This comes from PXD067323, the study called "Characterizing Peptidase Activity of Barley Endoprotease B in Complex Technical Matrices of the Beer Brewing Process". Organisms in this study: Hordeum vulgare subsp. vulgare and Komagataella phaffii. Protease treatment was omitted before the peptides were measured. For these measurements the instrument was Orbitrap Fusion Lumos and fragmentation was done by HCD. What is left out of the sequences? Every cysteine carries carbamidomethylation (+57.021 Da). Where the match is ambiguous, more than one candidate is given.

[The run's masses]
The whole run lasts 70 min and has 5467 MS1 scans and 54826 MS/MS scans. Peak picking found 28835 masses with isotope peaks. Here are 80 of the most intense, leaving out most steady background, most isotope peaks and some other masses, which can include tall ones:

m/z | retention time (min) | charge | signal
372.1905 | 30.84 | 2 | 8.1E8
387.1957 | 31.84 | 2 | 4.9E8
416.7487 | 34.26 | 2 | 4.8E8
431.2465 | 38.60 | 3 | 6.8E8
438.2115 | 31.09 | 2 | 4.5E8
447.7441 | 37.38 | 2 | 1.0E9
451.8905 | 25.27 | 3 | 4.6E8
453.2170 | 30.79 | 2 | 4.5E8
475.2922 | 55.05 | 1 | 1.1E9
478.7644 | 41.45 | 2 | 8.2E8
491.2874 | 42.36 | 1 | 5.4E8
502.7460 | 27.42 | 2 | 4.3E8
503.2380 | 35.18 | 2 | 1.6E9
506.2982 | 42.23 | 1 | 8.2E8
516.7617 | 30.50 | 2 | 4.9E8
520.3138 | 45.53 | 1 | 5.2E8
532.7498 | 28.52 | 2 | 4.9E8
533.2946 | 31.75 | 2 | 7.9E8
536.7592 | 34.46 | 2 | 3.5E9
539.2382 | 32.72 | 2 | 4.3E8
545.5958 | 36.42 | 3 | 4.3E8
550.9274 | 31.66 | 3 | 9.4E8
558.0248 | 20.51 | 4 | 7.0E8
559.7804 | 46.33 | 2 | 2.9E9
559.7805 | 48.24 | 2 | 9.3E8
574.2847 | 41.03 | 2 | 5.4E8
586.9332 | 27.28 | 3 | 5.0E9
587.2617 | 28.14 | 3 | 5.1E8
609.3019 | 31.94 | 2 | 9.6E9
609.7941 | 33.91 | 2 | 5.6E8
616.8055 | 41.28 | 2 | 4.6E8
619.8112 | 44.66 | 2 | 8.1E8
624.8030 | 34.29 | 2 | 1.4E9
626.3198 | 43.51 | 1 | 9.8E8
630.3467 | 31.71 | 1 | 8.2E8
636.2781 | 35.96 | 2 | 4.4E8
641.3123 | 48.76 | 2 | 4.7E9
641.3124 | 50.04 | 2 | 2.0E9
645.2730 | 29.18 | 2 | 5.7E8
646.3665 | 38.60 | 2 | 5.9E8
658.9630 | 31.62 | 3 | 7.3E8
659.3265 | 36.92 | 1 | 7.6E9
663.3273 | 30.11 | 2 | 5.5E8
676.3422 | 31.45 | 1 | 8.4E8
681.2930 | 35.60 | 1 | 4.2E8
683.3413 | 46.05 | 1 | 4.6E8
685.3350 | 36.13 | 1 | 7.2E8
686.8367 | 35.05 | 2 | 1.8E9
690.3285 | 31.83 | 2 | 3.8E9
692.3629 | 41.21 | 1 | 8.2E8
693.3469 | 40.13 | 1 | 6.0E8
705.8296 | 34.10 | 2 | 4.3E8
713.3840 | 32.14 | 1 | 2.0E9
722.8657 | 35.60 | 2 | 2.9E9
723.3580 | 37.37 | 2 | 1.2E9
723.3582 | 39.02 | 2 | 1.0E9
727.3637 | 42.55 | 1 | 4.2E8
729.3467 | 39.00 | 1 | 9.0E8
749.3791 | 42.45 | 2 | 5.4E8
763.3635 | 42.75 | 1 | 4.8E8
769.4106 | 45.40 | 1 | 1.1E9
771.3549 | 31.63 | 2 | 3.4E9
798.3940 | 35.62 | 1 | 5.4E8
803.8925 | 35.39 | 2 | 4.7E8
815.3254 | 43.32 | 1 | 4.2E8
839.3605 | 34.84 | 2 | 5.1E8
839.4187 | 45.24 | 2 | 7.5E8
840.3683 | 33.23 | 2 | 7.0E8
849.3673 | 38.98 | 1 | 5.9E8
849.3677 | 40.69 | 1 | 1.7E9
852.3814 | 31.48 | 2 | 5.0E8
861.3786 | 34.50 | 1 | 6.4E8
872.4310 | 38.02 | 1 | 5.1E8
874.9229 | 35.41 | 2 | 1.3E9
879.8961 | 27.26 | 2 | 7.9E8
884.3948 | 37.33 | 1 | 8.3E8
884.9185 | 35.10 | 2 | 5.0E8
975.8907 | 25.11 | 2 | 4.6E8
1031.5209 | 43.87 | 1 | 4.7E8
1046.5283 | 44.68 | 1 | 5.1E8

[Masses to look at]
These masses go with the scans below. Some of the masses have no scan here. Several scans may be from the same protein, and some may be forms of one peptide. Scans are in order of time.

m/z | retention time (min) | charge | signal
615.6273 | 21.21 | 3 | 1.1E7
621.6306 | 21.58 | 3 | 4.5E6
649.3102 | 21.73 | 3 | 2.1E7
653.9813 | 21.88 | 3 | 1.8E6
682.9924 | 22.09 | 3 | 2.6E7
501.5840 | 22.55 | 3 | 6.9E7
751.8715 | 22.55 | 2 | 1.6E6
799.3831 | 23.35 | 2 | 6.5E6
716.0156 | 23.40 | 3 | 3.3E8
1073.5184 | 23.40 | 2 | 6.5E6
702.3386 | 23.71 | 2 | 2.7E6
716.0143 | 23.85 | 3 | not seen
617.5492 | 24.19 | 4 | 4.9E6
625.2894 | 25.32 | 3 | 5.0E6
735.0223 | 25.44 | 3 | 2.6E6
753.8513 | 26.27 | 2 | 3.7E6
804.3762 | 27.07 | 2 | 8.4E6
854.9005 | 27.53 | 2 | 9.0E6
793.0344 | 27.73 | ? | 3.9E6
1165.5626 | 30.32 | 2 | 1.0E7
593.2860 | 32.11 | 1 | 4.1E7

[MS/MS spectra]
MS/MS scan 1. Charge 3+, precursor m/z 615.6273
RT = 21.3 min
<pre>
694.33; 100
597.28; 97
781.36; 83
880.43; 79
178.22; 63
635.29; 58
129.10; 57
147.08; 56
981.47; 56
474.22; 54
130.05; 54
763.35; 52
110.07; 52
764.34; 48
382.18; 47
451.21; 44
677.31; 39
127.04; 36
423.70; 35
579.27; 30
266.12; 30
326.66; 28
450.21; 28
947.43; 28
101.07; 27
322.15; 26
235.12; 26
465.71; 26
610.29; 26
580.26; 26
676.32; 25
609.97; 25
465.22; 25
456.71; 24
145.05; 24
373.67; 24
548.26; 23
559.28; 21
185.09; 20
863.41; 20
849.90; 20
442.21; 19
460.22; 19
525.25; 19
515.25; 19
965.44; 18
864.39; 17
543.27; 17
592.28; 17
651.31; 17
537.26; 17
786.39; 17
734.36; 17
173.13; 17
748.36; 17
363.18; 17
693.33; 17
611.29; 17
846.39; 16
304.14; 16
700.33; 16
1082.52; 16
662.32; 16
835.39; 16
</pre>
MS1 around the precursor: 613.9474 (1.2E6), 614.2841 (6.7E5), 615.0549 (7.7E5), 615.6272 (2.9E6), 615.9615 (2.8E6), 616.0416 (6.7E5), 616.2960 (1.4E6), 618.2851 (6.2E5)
Best match: SPHQGQQTTVSPHQGQQ (99%)
Protein: Predicted protein (F2EA67, Hordeum vulgare)
Annotated peaks:
147.08,y1
460.22,y4
597.28,y5
694.33,y6
781.36,y7
880.43,y8
981.47,y9
1082.52,y10
185.09,b2
322.15,b3
450.21,b4
635.29,b6
763.35,b7
382.18,b7(2+)
864.39,b8
965.44,b9
693.33,b13(2+)
849.90,b16(2+)
130.05,y1-17
580.26,y5-17
677.31,y6-17
764.34,y7-17
863.41,y8-17
304.14,b3-18
373.67,b7-17(2+)
846.39,b8-18
423.70,b8-18(2+)
947.43,b9-18
474.22,b9-18(2+)
748.36,b14-18(2+)
235.12,int(PH)
266.12,int(HQ)
363.18,int(PHQ)
451.21,int(HQGQ)
548.26,int(PHQGQ)
676.32,int(PHQGQQ)
101.07,Imm-Q
110.07,Imm-H

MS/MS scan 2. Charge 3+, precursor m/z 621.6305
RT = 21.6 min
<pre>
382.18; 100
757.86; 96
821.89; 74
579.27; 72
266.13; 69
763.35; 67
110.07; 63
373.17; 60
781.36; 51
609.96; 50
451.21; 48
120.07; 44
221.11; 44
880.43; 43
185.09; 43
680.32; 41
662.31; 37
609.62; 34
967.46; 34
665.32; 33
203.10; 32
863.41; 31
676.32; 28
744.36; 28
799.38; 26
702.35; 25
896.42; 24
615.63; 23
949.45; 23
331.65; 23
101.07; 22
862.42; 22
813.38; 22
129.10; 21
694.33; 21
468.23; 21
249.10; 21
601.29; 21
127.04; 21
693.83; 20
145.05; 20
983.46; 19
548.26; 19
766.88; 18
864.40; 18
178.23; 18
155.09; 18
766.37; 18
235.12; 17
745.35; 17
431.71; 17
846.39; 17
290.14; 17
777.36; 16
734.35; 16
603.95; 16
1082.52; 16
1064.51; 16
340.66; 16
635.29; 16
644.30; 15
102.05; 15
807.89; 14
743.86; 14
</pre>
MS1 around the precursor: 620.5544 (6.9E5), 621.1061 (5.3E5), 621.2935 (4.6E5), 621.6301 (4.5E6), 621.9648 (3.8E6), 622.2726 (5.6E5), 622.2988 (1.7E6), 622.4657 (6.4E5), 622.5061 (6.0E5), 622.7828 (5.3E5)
Best match: HQGQQTTVSPHQGQQTT (99%)
Protein: Predicted protein (F2EA67, Hordeum vulgare)
Annotated peaks:
120.07,y1
221.11,y2
662.31,y6
799.38,y7
896.42,y8
983.46,y9
1082.52,y10
863.41,y16(2+)
266.13,b2
451.21,b4
579.27,b5
290.14,b5(2+)
680.32,b6
340.66,b6(2+)
781.36,b7
880.43,b8
967.46,b9
1064.51,b10
601.29,b11(2+)
665.32,b12(2+)
693.83,b13(2+)
757.86,b14(2+)
821.89,b15(2+)
102.05,y1-18
203.10,y2-18
644.30,y6-18
249.10,b2-17
331.65,b6-18(2+)
763.35,b7-18
382.18,b7-18(2+)
862.42,b8-18
431.71,b8-18(2+)
949.45,b9-18
813.38,b15-17(2+)
615.63,parent-18(3+)
185.09,int(SP)
235.12,int(PH)
548.26,int(PHQGQ)
676.32,int(PHQGQQ)
101.07,Imm-Q
110.07,Imm-H
694.33,b13(2+)+i

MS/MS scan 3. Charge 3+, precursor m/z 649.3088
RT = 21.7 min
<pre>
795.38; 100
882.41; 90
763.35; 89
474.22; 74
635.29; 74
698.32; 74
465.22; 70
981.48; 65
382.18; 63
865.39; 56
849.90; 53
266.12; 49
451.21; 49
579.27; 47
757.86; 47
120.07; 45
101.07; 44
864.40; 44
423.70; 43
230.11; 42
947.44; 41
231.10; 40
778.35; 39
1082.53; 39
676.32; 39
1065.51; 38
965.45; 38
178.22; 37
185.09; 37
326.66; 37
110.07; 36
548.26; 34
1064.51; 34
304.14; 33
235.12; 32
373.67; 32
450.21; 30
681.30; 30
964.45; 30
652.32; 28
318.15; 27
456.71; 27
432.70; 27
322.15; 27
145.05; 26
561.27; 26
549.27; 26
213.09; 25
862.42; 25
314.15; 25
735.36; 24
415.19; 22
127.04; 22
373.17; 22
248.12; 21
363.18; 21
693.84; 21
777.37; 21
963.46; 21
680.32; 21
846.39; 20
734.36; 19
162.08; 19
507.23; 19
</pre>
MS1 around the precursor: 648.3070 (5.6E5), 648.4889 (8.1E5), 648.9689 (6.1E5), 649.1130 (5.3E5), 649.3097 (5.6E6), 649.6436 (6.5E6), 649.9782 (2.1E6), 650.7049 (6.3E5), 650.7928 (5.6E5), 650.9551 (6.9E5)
Relative to scan 1, the neutral mass is about 101.04 Da heavier. The peaks in common include that scan's b3, b4, b6, b7, b7(2+), b8, b9 and b16(2+). Shifted by that mass: that scan's y1 to 248.12 (y2 here), y4 to 561.27 (y5 here), y5 to 698.32 (y6 here), y6 to 795.38 (y7 here), y7 to 882.41 (y8 here).
Best match: SPHQGQQTTVSPHQGQQT (99%)
Protein: Predicted protein (F2EA67, Hordeum vulgare)
Annotated peaks:
120.07,y1
248.12,y2
561.27,y5
698.32,y6
795.38,y7
882.41,y8
981.48,y9
1082.53,y10
185.09,b2
322.15,b3
450.21,b4
507.23,b5
635.29,b6
318.15,b6(2+)
763.35,b7
382.18,b7(2+)
864.40,b8
432.70,b8(2+)
965.45,b9
1064.51,b10
849.90,b16(2+)
230.11,y2-18
231.10,y2-17
680.32,y6-18
681.30,y6-17
777.37,y7-18
778.35,y7-17
865.39,y8-17
963.46,y9-18
964.45,y9-17
1065.51,y10-17
304.14,b3-18
373.17,b7-18(2+)
373.67,b7-17(2+)
846.39,b8-18
423.70,b8-18(2+)
947.44,b9-18
474.22,b9-18(2+)
735.36,a7
235.12,int(PH)
266.12,int(HQ)
314.15,int(QGQ)
363.18,int(PHQ)
451.21,int(HQGQ)
548.26,int(PHQGQ)
676.32,int(PHQGQQ)
101.07,Imm-Q
110.07,Imm-H

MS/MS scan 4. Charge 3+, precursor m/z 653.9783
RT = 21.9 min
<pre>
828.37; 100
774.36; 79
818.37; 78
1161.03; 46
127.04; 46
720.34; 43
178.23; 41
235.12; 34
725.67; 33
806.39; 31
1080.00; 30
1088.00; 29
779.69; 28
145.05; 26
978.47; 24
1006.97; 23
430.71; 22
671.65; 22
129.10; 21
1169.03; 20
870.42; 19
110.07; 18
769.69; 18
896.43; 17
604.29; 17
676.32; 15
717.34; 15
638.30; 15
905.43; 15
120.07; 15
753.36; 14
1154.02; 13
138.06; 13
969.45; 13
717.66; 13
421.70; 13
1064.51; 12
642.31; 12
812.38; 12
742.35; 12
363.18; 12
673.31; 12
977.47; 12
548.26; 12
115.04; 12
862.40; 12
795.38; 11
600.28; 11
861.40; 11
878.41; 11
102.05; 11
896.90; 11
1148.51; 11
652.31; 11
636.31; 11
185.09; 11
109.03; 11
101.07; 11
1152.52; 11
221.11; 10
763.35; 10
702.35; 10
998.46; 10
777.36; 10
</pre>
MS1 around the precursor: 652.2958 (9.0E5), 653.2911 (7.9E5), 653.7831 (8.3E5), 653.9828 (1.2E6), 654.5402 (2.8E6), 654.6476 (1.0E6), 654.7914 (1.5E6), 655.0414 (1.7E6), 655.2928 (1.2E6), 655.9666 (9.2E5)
Relative to scan 2, the neutral mass is about 97.04 Da heavier. Recurring here: scan 2's y1, y2 and y8. Moved by the same mass: scan 2's b4 to 548.26 (b5 here), b5 to 676.32 (b6 here), b6 to 777.36 (b7 here), b7 to 878.41 (b8 here), b8 to 977.47 (b9 here).
Best match: PHQGQQTTVSPHQGQQTT (90%)
Protein: Predicted protein (F2EA67, Hordeum vulgare)
Annotated peaks:
120.07,y1
221.11,y2
896.43,y8
235.12,b2
363.18,b3
548.26,b5
676.32,b6
777.36,b7
878.41,b8
977.47,b9
1064.51,b10
742.35,b14(2+)
806.39,b15(2+)
870.42,b16(2+)
102.05,y1-18
430.71,b8-18(2+)
861.40,b16-18(2+)
101.07,Imm-Q
110.07,Imm-H

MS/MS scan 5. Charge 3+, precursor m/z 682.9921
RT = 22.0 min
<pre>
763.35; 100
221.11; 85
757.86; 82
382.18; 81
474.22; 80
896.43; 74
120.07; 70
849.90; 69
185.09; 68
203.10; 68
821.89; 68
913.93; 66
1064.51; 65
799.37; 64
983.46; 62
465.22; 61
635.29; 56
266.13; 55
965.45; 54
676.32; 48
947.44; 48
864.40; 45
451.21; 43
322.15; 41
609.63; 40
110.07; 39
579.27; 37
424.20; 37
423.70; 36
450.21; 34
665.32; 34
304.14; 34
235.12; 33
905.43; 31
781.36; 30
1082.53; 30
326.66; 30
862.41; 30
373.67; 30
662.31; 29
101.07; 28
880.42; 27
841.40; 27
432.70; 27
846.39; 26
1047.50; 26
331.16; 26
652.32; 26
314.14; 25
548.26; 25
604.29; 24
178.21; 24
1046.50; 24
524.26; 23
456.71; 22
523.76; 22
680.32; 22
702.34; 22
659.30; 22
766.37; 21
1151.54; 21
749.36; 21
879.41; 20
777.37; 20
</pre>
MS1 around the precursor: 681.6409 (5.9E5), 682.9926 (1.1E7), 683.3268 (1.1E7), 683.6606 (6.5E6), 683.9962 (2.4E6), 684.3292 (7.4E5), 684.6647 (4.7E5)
Against scan 4, this peptide measures about 87.04 Da heavier. Shared peaks include scan 4's y1, y2 and y8. Moved by the same mass: that scan's b2 to 322.15 (b3 here), b3 to 450.21 (b4 here), b5 to 635.29 (b6 here), b6 to 763.35 (b7 here), b7 to 864.40 (b8 here).
Best match: SPHQGQQTTVSPHQGQQTT (99%)
Protein: Predicted protein (F2EA67, Hordeum vulgare)
Annotated peaks:
120.07,y1
221.11,y2
662.31,y6
799.37,y7
896.43,y8
983.46,y9
1082.53,y10
185.09,b2
322.15,b3
450.21,b4
635.29,b6
763.35,b7
382.18,b7(2+)
864.40,b8
432.70,b8(2+)
965.45,b9
1064.51,b10
1151.54,b11
849.90,b16(2+)
913.93,b17(2+)
203.10,y2-18
331.16,y3-18
781.36,y7-18
304.14,b3-18
373.67,b7-17(2+)
846.39,b8-18
423.70,b8-18(2+)
424.20,b8-17(2+)
947.44,b9-18
474.22,b9-18(2+)
1046.50,b10-18
523.76,b10-18(2+)
777.37,b15-17(2+)
841.40,b16-17(2+)
905.43,b17-17(2+)
235.12,int(PH)
266.13,int(HQ)
451.21,int(HQGQ)
548.26,int(PHQGQ)
676.32,int(PHQGQQ)
101.07,Imm-Q
110.07,Imm-H
524.26,b10-18(2+)+i
1047.50,b10-18+i

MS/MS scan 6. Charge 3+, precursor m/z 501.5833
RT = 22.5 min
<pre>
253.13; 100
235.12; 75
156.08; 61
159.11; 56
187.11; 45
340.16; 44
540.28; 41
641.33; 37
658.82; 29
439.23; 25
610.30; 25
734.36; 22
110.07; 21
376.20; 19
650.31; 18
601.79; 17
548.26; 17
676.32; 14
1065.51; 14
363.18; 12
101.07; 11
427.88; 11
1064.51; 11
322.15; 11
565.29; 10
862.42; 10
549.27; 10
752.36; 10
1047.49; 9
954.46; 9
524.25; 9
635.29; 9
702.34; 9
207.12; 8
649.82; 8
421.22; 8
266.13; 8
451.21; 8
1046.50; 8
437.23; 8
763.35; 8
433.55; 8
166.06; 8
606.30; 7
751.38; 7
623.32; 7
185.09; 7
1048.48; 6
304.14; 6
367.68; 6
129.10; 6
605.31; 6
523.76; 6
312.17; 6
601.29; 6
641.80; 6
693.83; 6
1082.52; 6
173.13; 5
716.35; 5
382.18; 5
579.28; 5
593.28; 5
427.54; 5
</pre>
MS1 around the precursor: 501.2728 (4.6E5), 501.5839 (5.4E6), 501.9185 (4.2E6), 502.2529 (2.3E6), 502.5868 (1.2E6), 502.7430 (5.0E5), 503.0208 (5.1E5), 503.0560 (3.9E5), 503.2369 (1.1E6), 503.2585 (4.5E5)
Best match: VSPHQGQQTTVSPH (99%)
Protein: Predicted protein (F2EA67, Hordeum vulgare)
Annotated peaks:
156.08,y1
253.13,y2
340.16,y3
439.23,y4
540.28,y5
641.33,y6
954.46,y9
1082.52,y10
610.30,y11(2+)
658.82,y12(2+)
702.34,y13(2+)
187.11,b2
421.22,b4
606.30,b6
734.36,b7
367.68,b7(2+)
862.42,b8
1064.51,b10
235.12,y2-18
322.15,y3-18
623.32,y6-18
312.17,y6-18(2+)
751.38,y7-18
752.36,y7-17
376.20,y7-18(2+)
1065.51,y10-17
601.29,y11-18(2+)
601.79,y11-17(2+)
649.82,y12-18(2+)
650.31,y12-17(2+)
693.83,y13-17(2+)
716.35,b7-18
1046.50,b10-18
1047.49,b10-17
523.76,b10-18(2+)
524.25,b10-17(2+)
159.11,a2
185.09,int(SP)
266.13,int(HQ)
363.18,int(PHQ)
548.26,int(PHQGQ)
676.32,int(PHQGQQ)
101.07,Imm-Q
110.07,Imm-H

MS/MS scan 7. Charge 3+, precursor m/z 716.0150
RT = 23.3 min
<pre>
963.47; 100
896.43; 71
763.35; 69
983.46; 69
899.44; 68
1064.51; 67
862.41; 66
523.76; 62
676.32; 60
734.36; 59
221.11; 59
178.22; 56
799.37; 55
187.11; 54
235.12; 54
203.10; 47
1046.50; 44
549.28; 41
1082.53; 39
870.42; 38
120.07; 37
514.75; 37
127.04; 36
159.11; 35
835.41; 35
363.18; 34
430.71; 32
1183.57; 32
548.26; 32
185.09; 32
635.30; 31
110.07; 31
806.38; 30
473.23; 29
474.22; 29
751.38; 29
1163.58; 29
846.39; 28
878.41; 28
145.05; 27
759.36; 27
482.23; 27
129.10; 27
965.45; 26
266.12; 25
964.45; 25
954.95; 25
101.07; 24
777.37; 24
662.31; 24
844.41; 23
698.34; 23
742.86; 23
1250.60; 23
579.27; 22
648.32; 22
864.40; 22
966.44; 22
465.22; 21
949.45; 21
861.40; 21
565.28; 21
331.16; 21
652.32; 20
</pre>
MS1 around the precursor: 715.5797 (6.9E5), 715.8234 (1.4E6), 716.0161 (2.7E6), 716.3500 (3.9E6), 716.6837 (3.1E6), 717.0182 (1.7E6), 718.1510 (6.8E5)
Against scan 5, this peptide measures about 99.07 Da heavier. Shared peaks include that scan's y1, y2, y6, y7, y8, y9 and y10. Shifted by that mass, divided by the ion's charge: that scan's b4 to 549.28 (b5 here), b6 to 734.36 (b7 here), b7 to 862.41 (b8 here), b8 to 963.47 (b9 here), b8(2+) to 482.23 (b9(2+) here).
Best match: VSPHQGQQTTVSPHQGQQTT (99%)
Protein: Predicted protein (F2EA67, Hordeum vulgare)
Annotated peaks:
120.07,y1
221.11,y2
662.31,y6
799.37,y7
896.43,y8
983.46,y9
1082.53,y10
1183.57,y11
187.11,b2
549.28,b5
734.36,b7
862.41,b8
963.47,b9
482.23,b9(2+)
1064.51,b10
1163.58,b11
1250.60,b12
742.86,b14(2+)
835.41,b16(2+)
899.44,b17(2+)
203.10,y2-18
331.16,y3-18
878.41,y8-18
965.45,y9-18
698.34,y13-17(2+)
844.41,b8-18
473.23,b9-18(2+)
1046.50,b10-18
523.76,b10-18(2+)
954.95,b18-17(2+)
159.11,a2
185.09,int(SP)
235.12,int(PH)
266.12,int(HQ)
363.18,int(PHQ)
548.26,int(PHQGQ)
676.32,int(PHQGQQ)
101.07,Imm-Q
110.07,Imm-H

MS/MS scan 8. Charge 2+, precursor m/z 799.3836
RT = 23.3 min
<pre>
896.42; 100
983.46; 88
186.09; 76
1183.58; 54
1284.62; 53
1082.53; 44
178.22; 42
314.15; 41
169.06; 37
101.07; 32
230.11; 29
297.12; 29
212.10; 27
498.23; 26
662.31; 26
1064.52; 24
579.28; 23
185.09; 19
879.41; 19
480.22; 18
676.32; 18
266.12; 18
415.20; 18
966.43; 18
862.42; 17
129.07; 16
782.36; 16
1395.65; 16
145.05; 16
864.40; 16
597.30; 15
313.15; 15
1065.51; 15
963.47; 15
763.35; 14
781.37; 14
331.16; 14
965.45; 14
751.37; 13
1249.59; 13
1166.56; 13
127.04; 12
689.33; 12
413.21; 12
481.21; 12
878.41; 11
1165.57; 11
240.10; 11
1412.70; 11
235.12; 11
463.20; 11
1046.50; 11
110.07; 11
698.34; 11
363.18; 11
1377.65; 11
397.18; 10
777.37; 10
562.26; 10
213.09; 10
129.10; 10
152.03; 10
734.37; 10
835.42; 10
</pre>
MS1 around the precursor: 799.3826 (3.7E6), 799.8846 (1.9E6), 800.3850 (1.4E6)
Compared with scan 2, this peptide measures about 265.12 Da lighter. Shared peaks include scan 2's y6, y8, y9 and y10. Shifted by that mass, divided by the ion's charge: that scan's b4 to 186.09 (b2 here), b5 to 314.15 (b3 here), b6 to 415.20 (b4 here), b15(2+) to 689.33 (b13(2+) here).
Best match: GQQTTVSPHQGQQTT (99%)
Protein: Predicted protein (F2EA67, Hordeum vulgare)
Annotated peaks:
662.31,y6
896.42,y8
983.46,y9
1082.53,y10
1183.58,y11
1284.62,y12
1412.70,y13
186.09,b2
314.15,b3
415.20,b4
1064.52,b10
1249.59,b12
1377.65,b13
689.33,b13(2+)
331.16,y3-18
878.41,y8-18
879.41,y8-17
965.45,y9-18
966.43,y9-17
1065.51,y10-17
1165.57,y11-18
1166.56,y11-17
1395.65,y13-17
698.34,y13-17(2+)
169.06,b2-17
297.12,b3-17
397.18,b4-18
498.23,b5-18
597.30,b6-18
782.36,b8-17
1046.50,b10-18
185.09,int(SP)
212.10,int(QT-18)
230.11,int(QT)
235.12,int(PH)
266.12,int(HQ)
363.18,int(PHQ)
101.07,Imm-Q
110.07,Imm-H

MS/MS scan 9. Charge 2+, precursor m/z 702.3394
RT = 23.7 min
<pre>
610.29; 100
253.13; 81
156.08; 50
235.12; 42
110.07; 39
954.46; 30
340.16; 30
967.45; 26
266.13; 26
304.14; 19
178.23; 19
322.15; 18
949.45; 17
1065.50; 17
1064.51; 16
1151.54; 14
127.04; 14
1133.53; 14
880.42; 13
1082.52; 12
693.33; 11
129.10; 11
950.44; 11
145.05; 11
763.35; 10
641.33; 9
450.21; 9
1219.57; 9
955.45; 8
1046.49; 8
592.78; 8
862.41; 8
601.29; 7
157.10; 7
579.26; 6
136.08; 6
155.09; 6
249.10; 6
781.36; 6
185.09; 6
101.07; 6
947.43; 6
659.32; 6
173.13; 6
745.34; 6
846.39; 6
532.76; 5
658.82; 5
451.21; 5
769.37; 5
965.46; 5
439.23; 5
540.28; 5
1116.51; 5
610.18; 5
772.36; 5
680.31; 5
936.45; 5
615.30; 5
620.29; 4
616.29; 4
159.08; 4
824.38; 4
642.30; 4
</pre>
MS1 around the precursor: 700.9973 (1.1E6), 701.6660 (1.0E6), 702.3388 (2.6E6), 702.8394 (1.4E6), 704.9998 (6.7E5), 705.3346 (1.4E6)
Against scan 6, this peptide measures about 99.06 Da lighter. The peaks in common include that scan's y3, y4, y5, y6, y9, y10, y11(2+) and y12(2+). Moved by the same mass: scan 6's b4 to 322.15 (b3 here), b8 to 763.35 (b7 here), b10 to 965.46 (b9 here).
Best match: SPHQGQQTTVSPH (99%)
Protein: Predicted protein (F2EA67, Hordeum vulgare)
Annotated peaks:
156.08,y1
253.13,y2
340.16,y3
439.23,y4
540.28,y5
641.33,y6
769.37,y7
954.46,y9
1082.52,y10
1219.57,y11
610.29,y11(2+)
658.82,y12(2+)
185.09,b2
322.15,b3
450.21,b4
763.35,b7
965.46,b9
1064.51,b10
532.76,b10(2+)
1151.54,b11
235.12,y2-18
880.42,y8-17
936.45,y9-18
1065.50,y10-17
601.29,y11-18(2+)
304.14,b3-18
745.34,b7-18
846.39,b8-18
947.43,b9-18
1046.49,b10-18
1133.53,b11-18
616.29,b12-17(2+)
157.10,a2
693.33,parent-18(2+)
266.13,int(HQ)
451.21,int(HQGQ)
101.07,Imm-Q
110.07,Imm-H

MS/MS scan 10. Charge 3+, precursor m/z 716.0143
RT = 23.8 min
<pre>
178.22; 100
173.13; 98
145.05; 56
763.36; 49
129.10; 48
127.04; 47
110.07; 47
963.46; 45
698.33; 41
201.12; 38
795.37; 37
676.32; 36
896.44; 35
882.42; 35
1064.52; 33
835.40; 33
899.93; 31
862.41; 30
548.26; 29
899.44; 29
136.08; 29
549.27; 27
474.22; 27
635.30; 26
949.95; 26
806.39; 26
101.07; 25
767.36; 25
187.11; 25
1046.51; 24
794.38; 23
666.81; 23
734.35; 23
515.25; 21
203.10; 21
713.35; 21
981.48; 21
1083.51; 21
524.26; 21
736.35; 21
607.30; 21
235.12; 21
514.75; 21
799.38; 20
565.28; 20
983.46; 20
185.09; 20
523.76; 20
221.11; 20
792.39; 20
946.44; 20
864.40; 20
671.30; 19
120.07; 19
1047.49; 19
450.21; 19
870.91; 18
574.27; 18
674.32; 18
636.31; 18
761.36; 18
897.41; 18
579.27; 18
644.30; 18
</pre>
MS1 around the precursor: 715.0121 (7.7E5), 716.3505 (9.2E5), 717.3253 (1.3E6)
The same precursor as scan 7. The peaks in common include scan 7's b10, b16(2+), b17(2+), y1, y2, y7, y8 and y9.
Best match: VSPHQGQQTTVSPHQGQQTT (98%)
Protein: Predicted protein (F2EA67, Hordeum vulgare)
Annotated peaks:
120.07,y1
221.11,y2
799.38,y7
896.44,y8
983.46,y9
187.11,b2
549.27,b5
734.35,b7
862.41,b8
963.46,b9
1064.52,b10
835.40,b16(2+)
899.44,b17(2+)
203.10,y2-18
644.30,y6-18
698.33,y13-17(2+)
946.44,b9-17
1046.51,b10-18
1047.49,b10-17
523.76,b10-18(2+)
524.26,b10-17(2+)
450.21,int(SPHQ)
548.26,int(PHQGQ)
676.32,int(PHQGQQ)
101.07,Imm-Q
110.07,Imm-H

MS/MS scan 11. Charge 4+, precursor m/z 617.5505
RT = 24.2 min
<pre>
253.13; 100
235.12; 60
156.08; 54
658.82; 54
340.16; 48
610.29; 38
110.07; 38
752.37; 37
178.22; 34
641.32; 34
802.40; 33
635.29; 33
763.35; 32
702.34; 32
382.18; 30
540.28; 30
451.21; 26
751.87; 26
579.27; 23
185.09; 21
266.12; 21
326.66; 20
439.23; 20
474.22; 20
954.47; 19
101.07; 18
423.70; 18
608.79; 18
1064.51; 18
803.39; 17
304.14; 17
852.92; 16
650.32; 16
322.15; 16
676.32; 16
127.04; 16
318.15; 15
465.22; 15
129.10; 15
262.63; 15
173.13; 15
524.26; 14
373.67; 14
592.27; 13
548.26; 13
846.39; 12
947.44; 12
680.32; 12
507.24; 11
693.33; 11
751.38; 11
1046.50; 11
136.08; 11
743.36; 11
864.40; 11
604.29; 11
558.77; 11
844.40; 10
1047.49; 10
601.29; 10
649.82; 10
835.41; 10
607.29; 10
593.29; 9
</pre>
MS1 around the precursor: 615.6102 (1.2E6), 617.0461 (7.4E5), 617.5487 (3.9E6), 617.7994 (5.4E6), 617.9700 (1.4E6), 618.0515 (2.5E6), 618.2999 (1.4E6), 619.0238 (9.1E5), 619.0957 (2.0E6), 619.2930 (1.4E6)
Against scan 5, the neutral mass is about 420.22 Da heavier. The peaks in common include that scan's b2, b3, b6, b7, b7(2+), b8 and b10. Moved by the same mass: that scan's y1 to 540.28 (y5 here), y2 to 641.32 (y6 here).
Best match: SPHQGQQTTVSPHQGQQTTVSPH (99%)
Protein: Predicted protein (F2EA67, Hordeum vulgare)
Annotated peaks:
156.08,y1
253.13,y2
340.16,y3
439.23,y4
540.28,y5
641.32,y6
954.47,y9
610.29,y11(2+)
658.82,y12(2+)
702.34,y13(2+)
751.87,y14(2+)
802.40,y15(2+)
852.92,y16(2+)
185.09,b2
322.15,b3
507.24,b5
635.29,b6
318.15,b6(2+)
763.35,b7
382.18,b7(2+)
864.40,b8
1064.51,b10
693.33,b13(2+)
524.26,b15(3+)
235.12,y2-18
751.38,y7-18
601.29,y11-18(2+)
649.82,y12-18(2+)
650.32,y12-17(2+)
743.36,y14-17(2+)
844.40,y16-17(2+)
304.14,b3-18
373.67,b7-17(2+)
846.39,b8-18
423.70,b8-18(2+)
947.44,b9-18
474.22,b9-18(2+)
1046.50,b10-18
1047.49,b10-17
266.12,int(HQ)
451.21,int(HQGQ)
548.26,int(PHQGQ)
676.32,int(PHQGQQ)
101.07,Imm-Q
110.07,Imm-H
752.37,y14(2+)+i

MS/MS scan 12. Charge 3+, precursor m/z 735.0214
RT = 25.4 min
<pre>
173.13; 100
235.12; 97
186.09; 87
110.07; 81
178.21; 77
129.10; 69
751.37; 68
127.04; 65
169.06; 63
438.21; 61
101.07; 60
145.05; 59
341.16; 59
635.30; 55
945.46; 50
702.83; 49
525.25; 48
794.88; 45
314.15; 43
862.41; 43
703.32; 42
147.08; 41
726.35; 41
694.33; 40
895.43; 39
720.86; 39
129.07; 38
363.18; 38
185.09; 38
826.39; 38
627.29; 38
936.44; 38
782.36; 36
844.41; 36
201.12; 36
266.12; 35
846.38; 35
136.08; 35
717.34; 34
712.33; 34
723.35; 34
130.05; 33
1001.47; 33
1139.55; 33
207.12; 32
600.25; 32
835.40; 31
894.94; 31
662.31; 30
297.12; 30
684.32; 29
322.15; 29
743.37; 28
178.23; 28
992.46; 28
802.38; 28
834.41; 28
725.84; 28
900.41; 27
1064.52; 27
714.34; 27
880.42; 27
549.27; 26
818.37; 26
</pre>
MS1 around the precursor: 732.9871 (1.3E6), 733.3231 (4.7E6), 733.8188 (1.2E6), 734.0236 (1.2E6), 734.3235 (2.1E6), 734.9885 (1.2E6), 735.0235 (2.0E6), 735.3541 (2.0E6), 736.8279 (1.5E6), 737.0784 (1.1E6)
Compared with scan 8, the neutral mass is about 605.29 Da heavier. Recurring here: scan 8's b2, b3 and b10.
Best match: GQQTTVSPHQGQQTTVSPHQG (99%)
Protein: Predicted protein (F2EA67, Hordeum vulgare)
Annotated peaks:
341.16,y3
438.21,y4
525.25,y5
363.18,y7(2+)
1139.55,y11
702.83,y13(2+)
751.37,y14(2+)
794.88,y15(2+)
844.41,y16(2+)
894.94,y17(2+)
945.46,y18(2+)
186.09,b2
314.15,b3
936.44,b9
1064.52,b10
694.33,y13-17(2+)
835.40,y16-18(2+)
169.06,b2-17
297.12,b3-17
684.32,b7-18
782.36,b8-17
322.15,int(SPH)
101.07,Imm-Q
110.07,Imm-H
895.43,y17(2+)+i

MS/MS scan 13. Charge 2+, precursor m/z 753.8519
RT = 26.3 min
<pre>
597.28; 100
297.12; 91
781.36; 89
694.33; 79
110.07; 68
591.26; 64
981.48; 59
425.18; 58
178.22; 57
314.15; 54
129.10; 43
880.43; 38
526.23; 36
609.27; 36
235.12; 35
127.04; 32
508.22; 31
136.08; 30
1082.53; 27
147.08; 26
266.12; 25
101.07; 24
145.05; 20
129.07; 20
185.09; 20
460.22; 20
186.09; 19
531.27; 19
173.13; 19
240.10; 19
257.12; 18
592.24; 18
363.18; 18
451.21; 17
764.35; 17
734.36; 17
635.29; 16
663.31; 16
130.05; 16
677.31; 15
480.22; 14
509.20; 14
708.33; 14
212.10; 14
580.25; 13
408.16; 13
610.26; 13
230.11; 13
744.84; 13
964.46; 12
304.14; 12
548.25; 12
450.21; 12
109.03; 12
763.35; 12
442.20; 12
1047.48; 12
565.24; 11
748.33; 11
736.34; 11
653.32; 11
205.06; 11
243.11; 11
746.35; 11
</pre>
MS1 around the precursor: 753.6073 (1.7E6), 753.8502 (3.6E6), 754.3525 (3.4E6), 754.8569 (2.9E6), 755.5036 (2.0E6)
Against scan 1, this peptide measures about 338.17 Da lighter. Recurring here: scan 1's y1, y4, y5, y6, y7, y8, y9 and y10. Shifted by that mass: scan 1's b6 to 297.12 (b3 here), b7 to 425.18 (b4 here), b8 to 526.23 (b5 here).
Best match: [Gln->pyro-Glu]-QGQQTTVSPHQGQQ (99%)
Protein: Predicted protein (F2EA67, Hordeum vulgare)
Annotated peaks:
147.08,y1
460.22,y4
597.28,y5
694.33,y6
781.36,y7
880.43,y8
981.48,y9
1082.53,y10
297.12,b3
425.18,b4
526.23,b5
1047.48,b10
129.07,y1-18
130.05,y1-17
257.12,y2-18
314.15,y3-18
442.20,y4-18
580.25,y5-17
677.31,y6-17
763.35,y7-18
964.46,y9-17
408.16,b4-17
508.22,b5-18
509.20,b5-17
609.27,b6-18
610.26,b6-17
708.33,b7-18
744.84,parent-18(2+)
185.09,int(SP)
186.09,int(GQ)
212.10,int(QT-18)
230.11,int(QT)
235.12,int(PH)
266.12,int(HQ)
363.18,int(PHQ)
450.21,int(SPHQ)
451.21,int(HQGQ)
548.25,int(PHQGQ)
101.07,Imm-Q
110.07,Imm-H

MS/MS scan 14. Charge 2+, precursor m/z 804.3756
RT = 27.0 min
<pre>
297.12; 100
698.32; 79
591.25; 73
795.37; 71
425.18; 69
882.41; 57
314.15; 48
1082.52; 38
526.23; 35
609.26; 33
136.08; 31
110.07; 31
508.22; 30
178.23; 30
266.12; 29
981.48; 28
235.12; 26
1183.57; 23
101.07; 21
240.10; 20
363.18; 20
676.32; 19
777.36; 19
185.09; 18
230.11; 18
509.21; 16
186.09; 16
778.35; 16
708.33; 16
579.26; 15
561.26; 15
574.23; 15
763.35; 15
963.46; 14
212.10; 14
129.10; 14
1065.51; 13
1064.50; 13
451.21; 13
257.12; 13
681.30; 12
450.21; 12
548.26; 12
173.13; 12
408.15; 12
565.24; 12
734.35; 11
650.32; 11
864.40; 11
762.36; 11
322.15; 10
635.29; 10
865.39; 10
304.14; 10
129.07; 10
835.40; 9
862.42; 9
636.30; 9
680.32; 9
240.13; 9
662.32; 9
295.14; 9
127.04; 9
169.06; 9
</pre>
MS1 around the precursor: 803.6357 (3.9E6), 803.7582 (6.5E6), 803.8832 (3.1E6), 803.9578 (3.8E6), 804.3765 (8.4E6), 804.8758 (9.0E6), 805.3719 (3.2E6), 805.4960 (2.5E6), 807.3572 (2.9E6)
Compared with scan 13, the neutral mass is about 101.05 Da heavier. Shared peaks include scan 13's b3, b4 and b5. Moved by the same mass: scan 13's y4 to 561.26 (y5 here), y5 to 698.32 (y6 here), y6 to 795.37 (y7 here), y7 to 882.41 (y8 here), y8 to 981.48 (y9 here).
Best match: [Gln->pyro-Glu]-QGQQTTVSPHQGQQT (99%)
Protein: Predicted protein (F2EA67, Hordeum vulgare)
Annotated peaks:
561.26,y5
698.32,y6
795.37,y7
882.41,y8
981.48,y9
1082.52,y10
1183.57,y11
169.06,b2
297.12,b3
425.18,b4
526.23,b5
230.11,y2-18
681.30,y6-17
777.36,y7-18
778.35,y7-17
864.40,y8-18
865.39,y8-17
963.46,y9-18
1065.51,y10-17
408.15,b4-17
508.22,b5-18
609.26,b6-18
708.33,b7-18
185.09,int(SP)
186.09,int(GQ)
235.12,int(PH)
257.12,int(QQ)
266.12,int(HQ)
304.14,int(SPH-18)
314.15,int(GQQ)
322.15,int(SPH)
363.18,int(PHQ)
450.21,int(SPHQ)
451.21,int(HQGQ)
548.26,int(PHQGQ)
676.32,int(PHQGQQ)
101.07,Imm-Q
110.07,Imm-H

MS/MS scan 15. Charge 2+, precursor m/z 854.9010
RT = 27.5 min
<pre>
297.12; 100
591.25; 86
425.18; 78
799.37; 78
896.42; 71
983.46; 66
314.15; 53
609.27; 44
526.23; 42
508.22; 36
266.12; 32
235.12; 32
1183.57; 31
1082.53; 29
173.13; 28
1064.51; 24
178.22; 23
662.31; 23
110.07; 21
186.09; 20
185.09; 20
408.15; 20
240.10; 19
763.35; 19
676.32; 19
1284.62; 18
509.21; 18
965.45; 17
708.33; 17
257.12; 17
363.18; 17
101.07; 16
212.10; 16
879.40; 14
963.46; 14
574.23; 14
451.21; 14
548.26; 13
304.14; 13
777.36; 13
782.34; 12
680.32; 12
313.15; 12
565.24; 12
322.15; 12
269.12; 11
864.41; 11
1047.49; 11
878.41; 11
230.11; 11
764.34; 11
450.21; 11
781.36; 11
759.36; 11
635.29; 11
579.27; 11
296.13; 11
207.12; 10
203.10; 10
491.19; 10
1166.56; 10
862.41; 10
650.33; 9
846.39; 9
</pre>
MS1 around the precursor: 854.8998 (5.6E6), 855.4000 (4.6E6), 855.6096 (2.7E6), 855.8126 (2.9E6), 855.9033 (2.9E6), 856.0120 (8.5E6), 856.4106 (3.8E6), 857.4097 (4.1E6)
Compared with scan 14, this peptide measures about 101.05 Da heavier. The peaks in common include scan 14's b3, b4 and b5. Moved by the same mass: that scan's y5 to 662.31 (y6 here), y6 to 799.37 (y7 here), y7 to 896.42 (y8 here), y8 to 983.46 (y9 here), y9 to 1082.53 (y10 here).
Best match: [Gln->pyro-Glu]-QGQQTTVSPHQGQQTT (99%)
Protein: Predicted protein (F2EA67, Hordeum vulgare)
Annotated peaks:
662.31,y6
799.37,y7
896.42,y8
983.46,y9
1082.53,y10
1183.57,y11
1284.62,y12
297.12,b3
425.18,b4
526.23,b5
1047.49,b10
203.10,y2-18
781.36,y7-18
782.34,y7-17
878.41,y8-18
879.40,y8-17
965.45,y9-18
1064.51,y10-18
1166.56,y11-17
408.15,b4-17
508.22,b5-18
609.27,b6-18
708.33,b7-18
579.27,b11-18(2+)
269.12,a3
846.39,parent-17(2+)
185.09,int(SP)
186.09,int(GQ)
207.12,int(PH-28)
212.10,int(QT-18)
230.11,int(QT)
235.12,int(PH)
257.12,int(QQ)
266.12,int(HQ)
304.14,int(SPH-18)
314.15,int(GQQ)
322.15,int(SPH)
363.18,int(PHQ)
450.21,int(SPHQ)
451.21,int(HQGQ)
548.26,int(PHQGQ)
676.32,int(PHQGQQ)
101.07,Imm-Q
110.07,Imm-H

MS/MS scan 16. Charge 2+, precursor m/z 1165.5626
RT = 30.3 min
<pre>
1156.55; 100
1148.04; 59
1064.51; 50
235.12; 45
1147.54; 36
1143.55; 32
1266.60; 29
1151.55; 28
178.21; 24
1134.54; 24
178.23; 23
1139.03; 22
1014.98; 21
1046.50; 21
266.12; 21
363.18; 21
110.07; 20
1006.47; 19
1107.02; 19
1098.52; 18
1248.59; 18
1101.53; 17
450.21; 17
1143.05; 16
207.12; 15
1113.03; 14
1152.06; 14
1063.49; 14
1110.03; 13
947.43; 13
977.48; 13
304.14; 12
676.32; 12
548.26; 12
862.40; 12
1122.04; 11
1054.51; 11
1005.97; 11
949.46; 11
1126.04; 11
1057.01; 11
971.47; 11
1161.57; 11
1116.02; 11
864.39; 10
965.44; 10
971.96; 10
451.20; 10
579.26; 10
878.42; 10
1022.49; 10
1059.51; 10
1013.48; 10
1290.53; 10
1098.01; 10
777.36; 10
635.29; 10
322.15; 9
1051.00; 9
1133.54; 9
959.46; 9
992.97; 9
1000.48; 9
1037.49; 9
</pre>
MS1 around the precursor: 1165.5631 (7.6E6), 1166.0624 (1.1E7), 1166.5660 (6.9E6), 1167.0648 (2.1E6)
Against scan 11, the neutral mass is about 137.06 Da lighter. Shared peaks include scan 11's b3, b6, b8 and b10.
Best match: SPHQGQQTTVSPHQGQQTTVSP (90%)
Protein: Predicted protein (F2EA67, Hordeum vulgare)
Annotated peaks:
1266.60,y12
1122.04,y21(2+)
322.15,b3
450.21,b4
635.29,b6
864.39,b8
965.44,b9
1064.51,b10
1151.55,b11
1248.59,b12
1014.98,b19(2+)
1161.57,y11-18
1113.03,y21-18(2+)
304.14,b3-18
947.43,b9-18
1046.50,b10-18
1133.54,b11-18
777.36,b15-17(2+)
1005.97,b19-18(2+)
1006.47,b19-17(2+)
1156.55,parent-18(2+)
363.18,int(PHQ)
451.20,int(HQGQ)
548.26,int(PHQGQ)
110.07,Imm-H

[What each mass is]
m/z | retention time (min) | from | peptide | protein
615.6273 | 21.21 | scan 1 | SPHQGQQTTVSPHQGQQ | Predicted protein (F2EA67)
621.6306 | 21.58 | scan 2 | HQGQQTTVSPHQGQQTT | Predicted protein (F2EA67)
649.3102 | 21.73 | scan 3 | SPHQGQQTTVSPHQGQQT | Predicted protein (F2EA67)
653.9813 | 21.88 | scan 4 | PHQGQQTTVSPHQGQQTT | Predicted protein (F2EA67)
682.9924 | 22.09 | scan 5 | SPHQGQQTTVSPHQGQQTT | Predicted protein (F2EA67)
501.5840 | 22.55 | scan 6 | VSPHQGQQTTVSPH | Predicted protein (F2EA67)
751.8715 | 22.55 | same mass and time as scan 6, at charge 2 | VSPHQGQQTTVSPH | Predicted protein (F2EA67)
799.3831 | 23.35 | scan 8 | GQQTTVSPHQGQQTT | Predicted protein (F2EA67)
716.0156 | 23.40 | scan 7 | VSPHQGQQTTVSPHQGQQTT | Predicted protein (F2EA67)
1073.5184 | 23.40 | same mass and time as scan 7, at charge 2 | VSPHQGQQTTVSPHQGQQTT | Predicted protein (F2EA67)
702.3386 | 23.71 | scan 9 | SPHQGQQTTVSPH | Predicted protein (F2EA67)
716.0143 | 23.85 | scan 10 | VSPHQGQQTTVSPHQGQQTT | Predicted protein (F2EA67)
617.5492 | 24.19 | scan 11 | SPHQGQQTTVSPHQGQQTTVSPH | Predicted protein (F2EA67)
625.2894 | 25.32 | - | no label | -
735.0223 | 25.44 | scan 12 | GQQTTVSPHQGQQTTVSPHQG | Predicted protein (F2EA67)
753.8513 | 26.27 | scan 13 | [Gln->pyro-Glu]-QGQQTTVSPHQGQQ | Predicted protein (F2EA67)
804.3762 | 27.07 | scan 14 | [Gln->pyro-Glu]-QGQQTTVSPHQGQQT | Predicted protein (F2EA67)
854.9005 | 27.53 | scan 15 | [Gln->pyro-Glu]-QGQQTTVSPHQGQQTT | Predicted protein (F2EA67)
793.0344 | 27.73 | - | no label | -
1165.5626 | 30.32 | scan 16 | SPHQGQQTTVSPHQGQQTTVSP | Predicted protein (F2EA67)
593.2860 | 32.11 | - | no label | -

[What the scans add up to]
- Scans 1, 2, 3, 4, 5, 6, 7, 8, 9, 10, 11, 12, 13, 14, 15 and 16: 15 peptides of Predicted protein (F2EA67, Hordeum vulgare). These scans cover residues 539-564 of its 747 residues.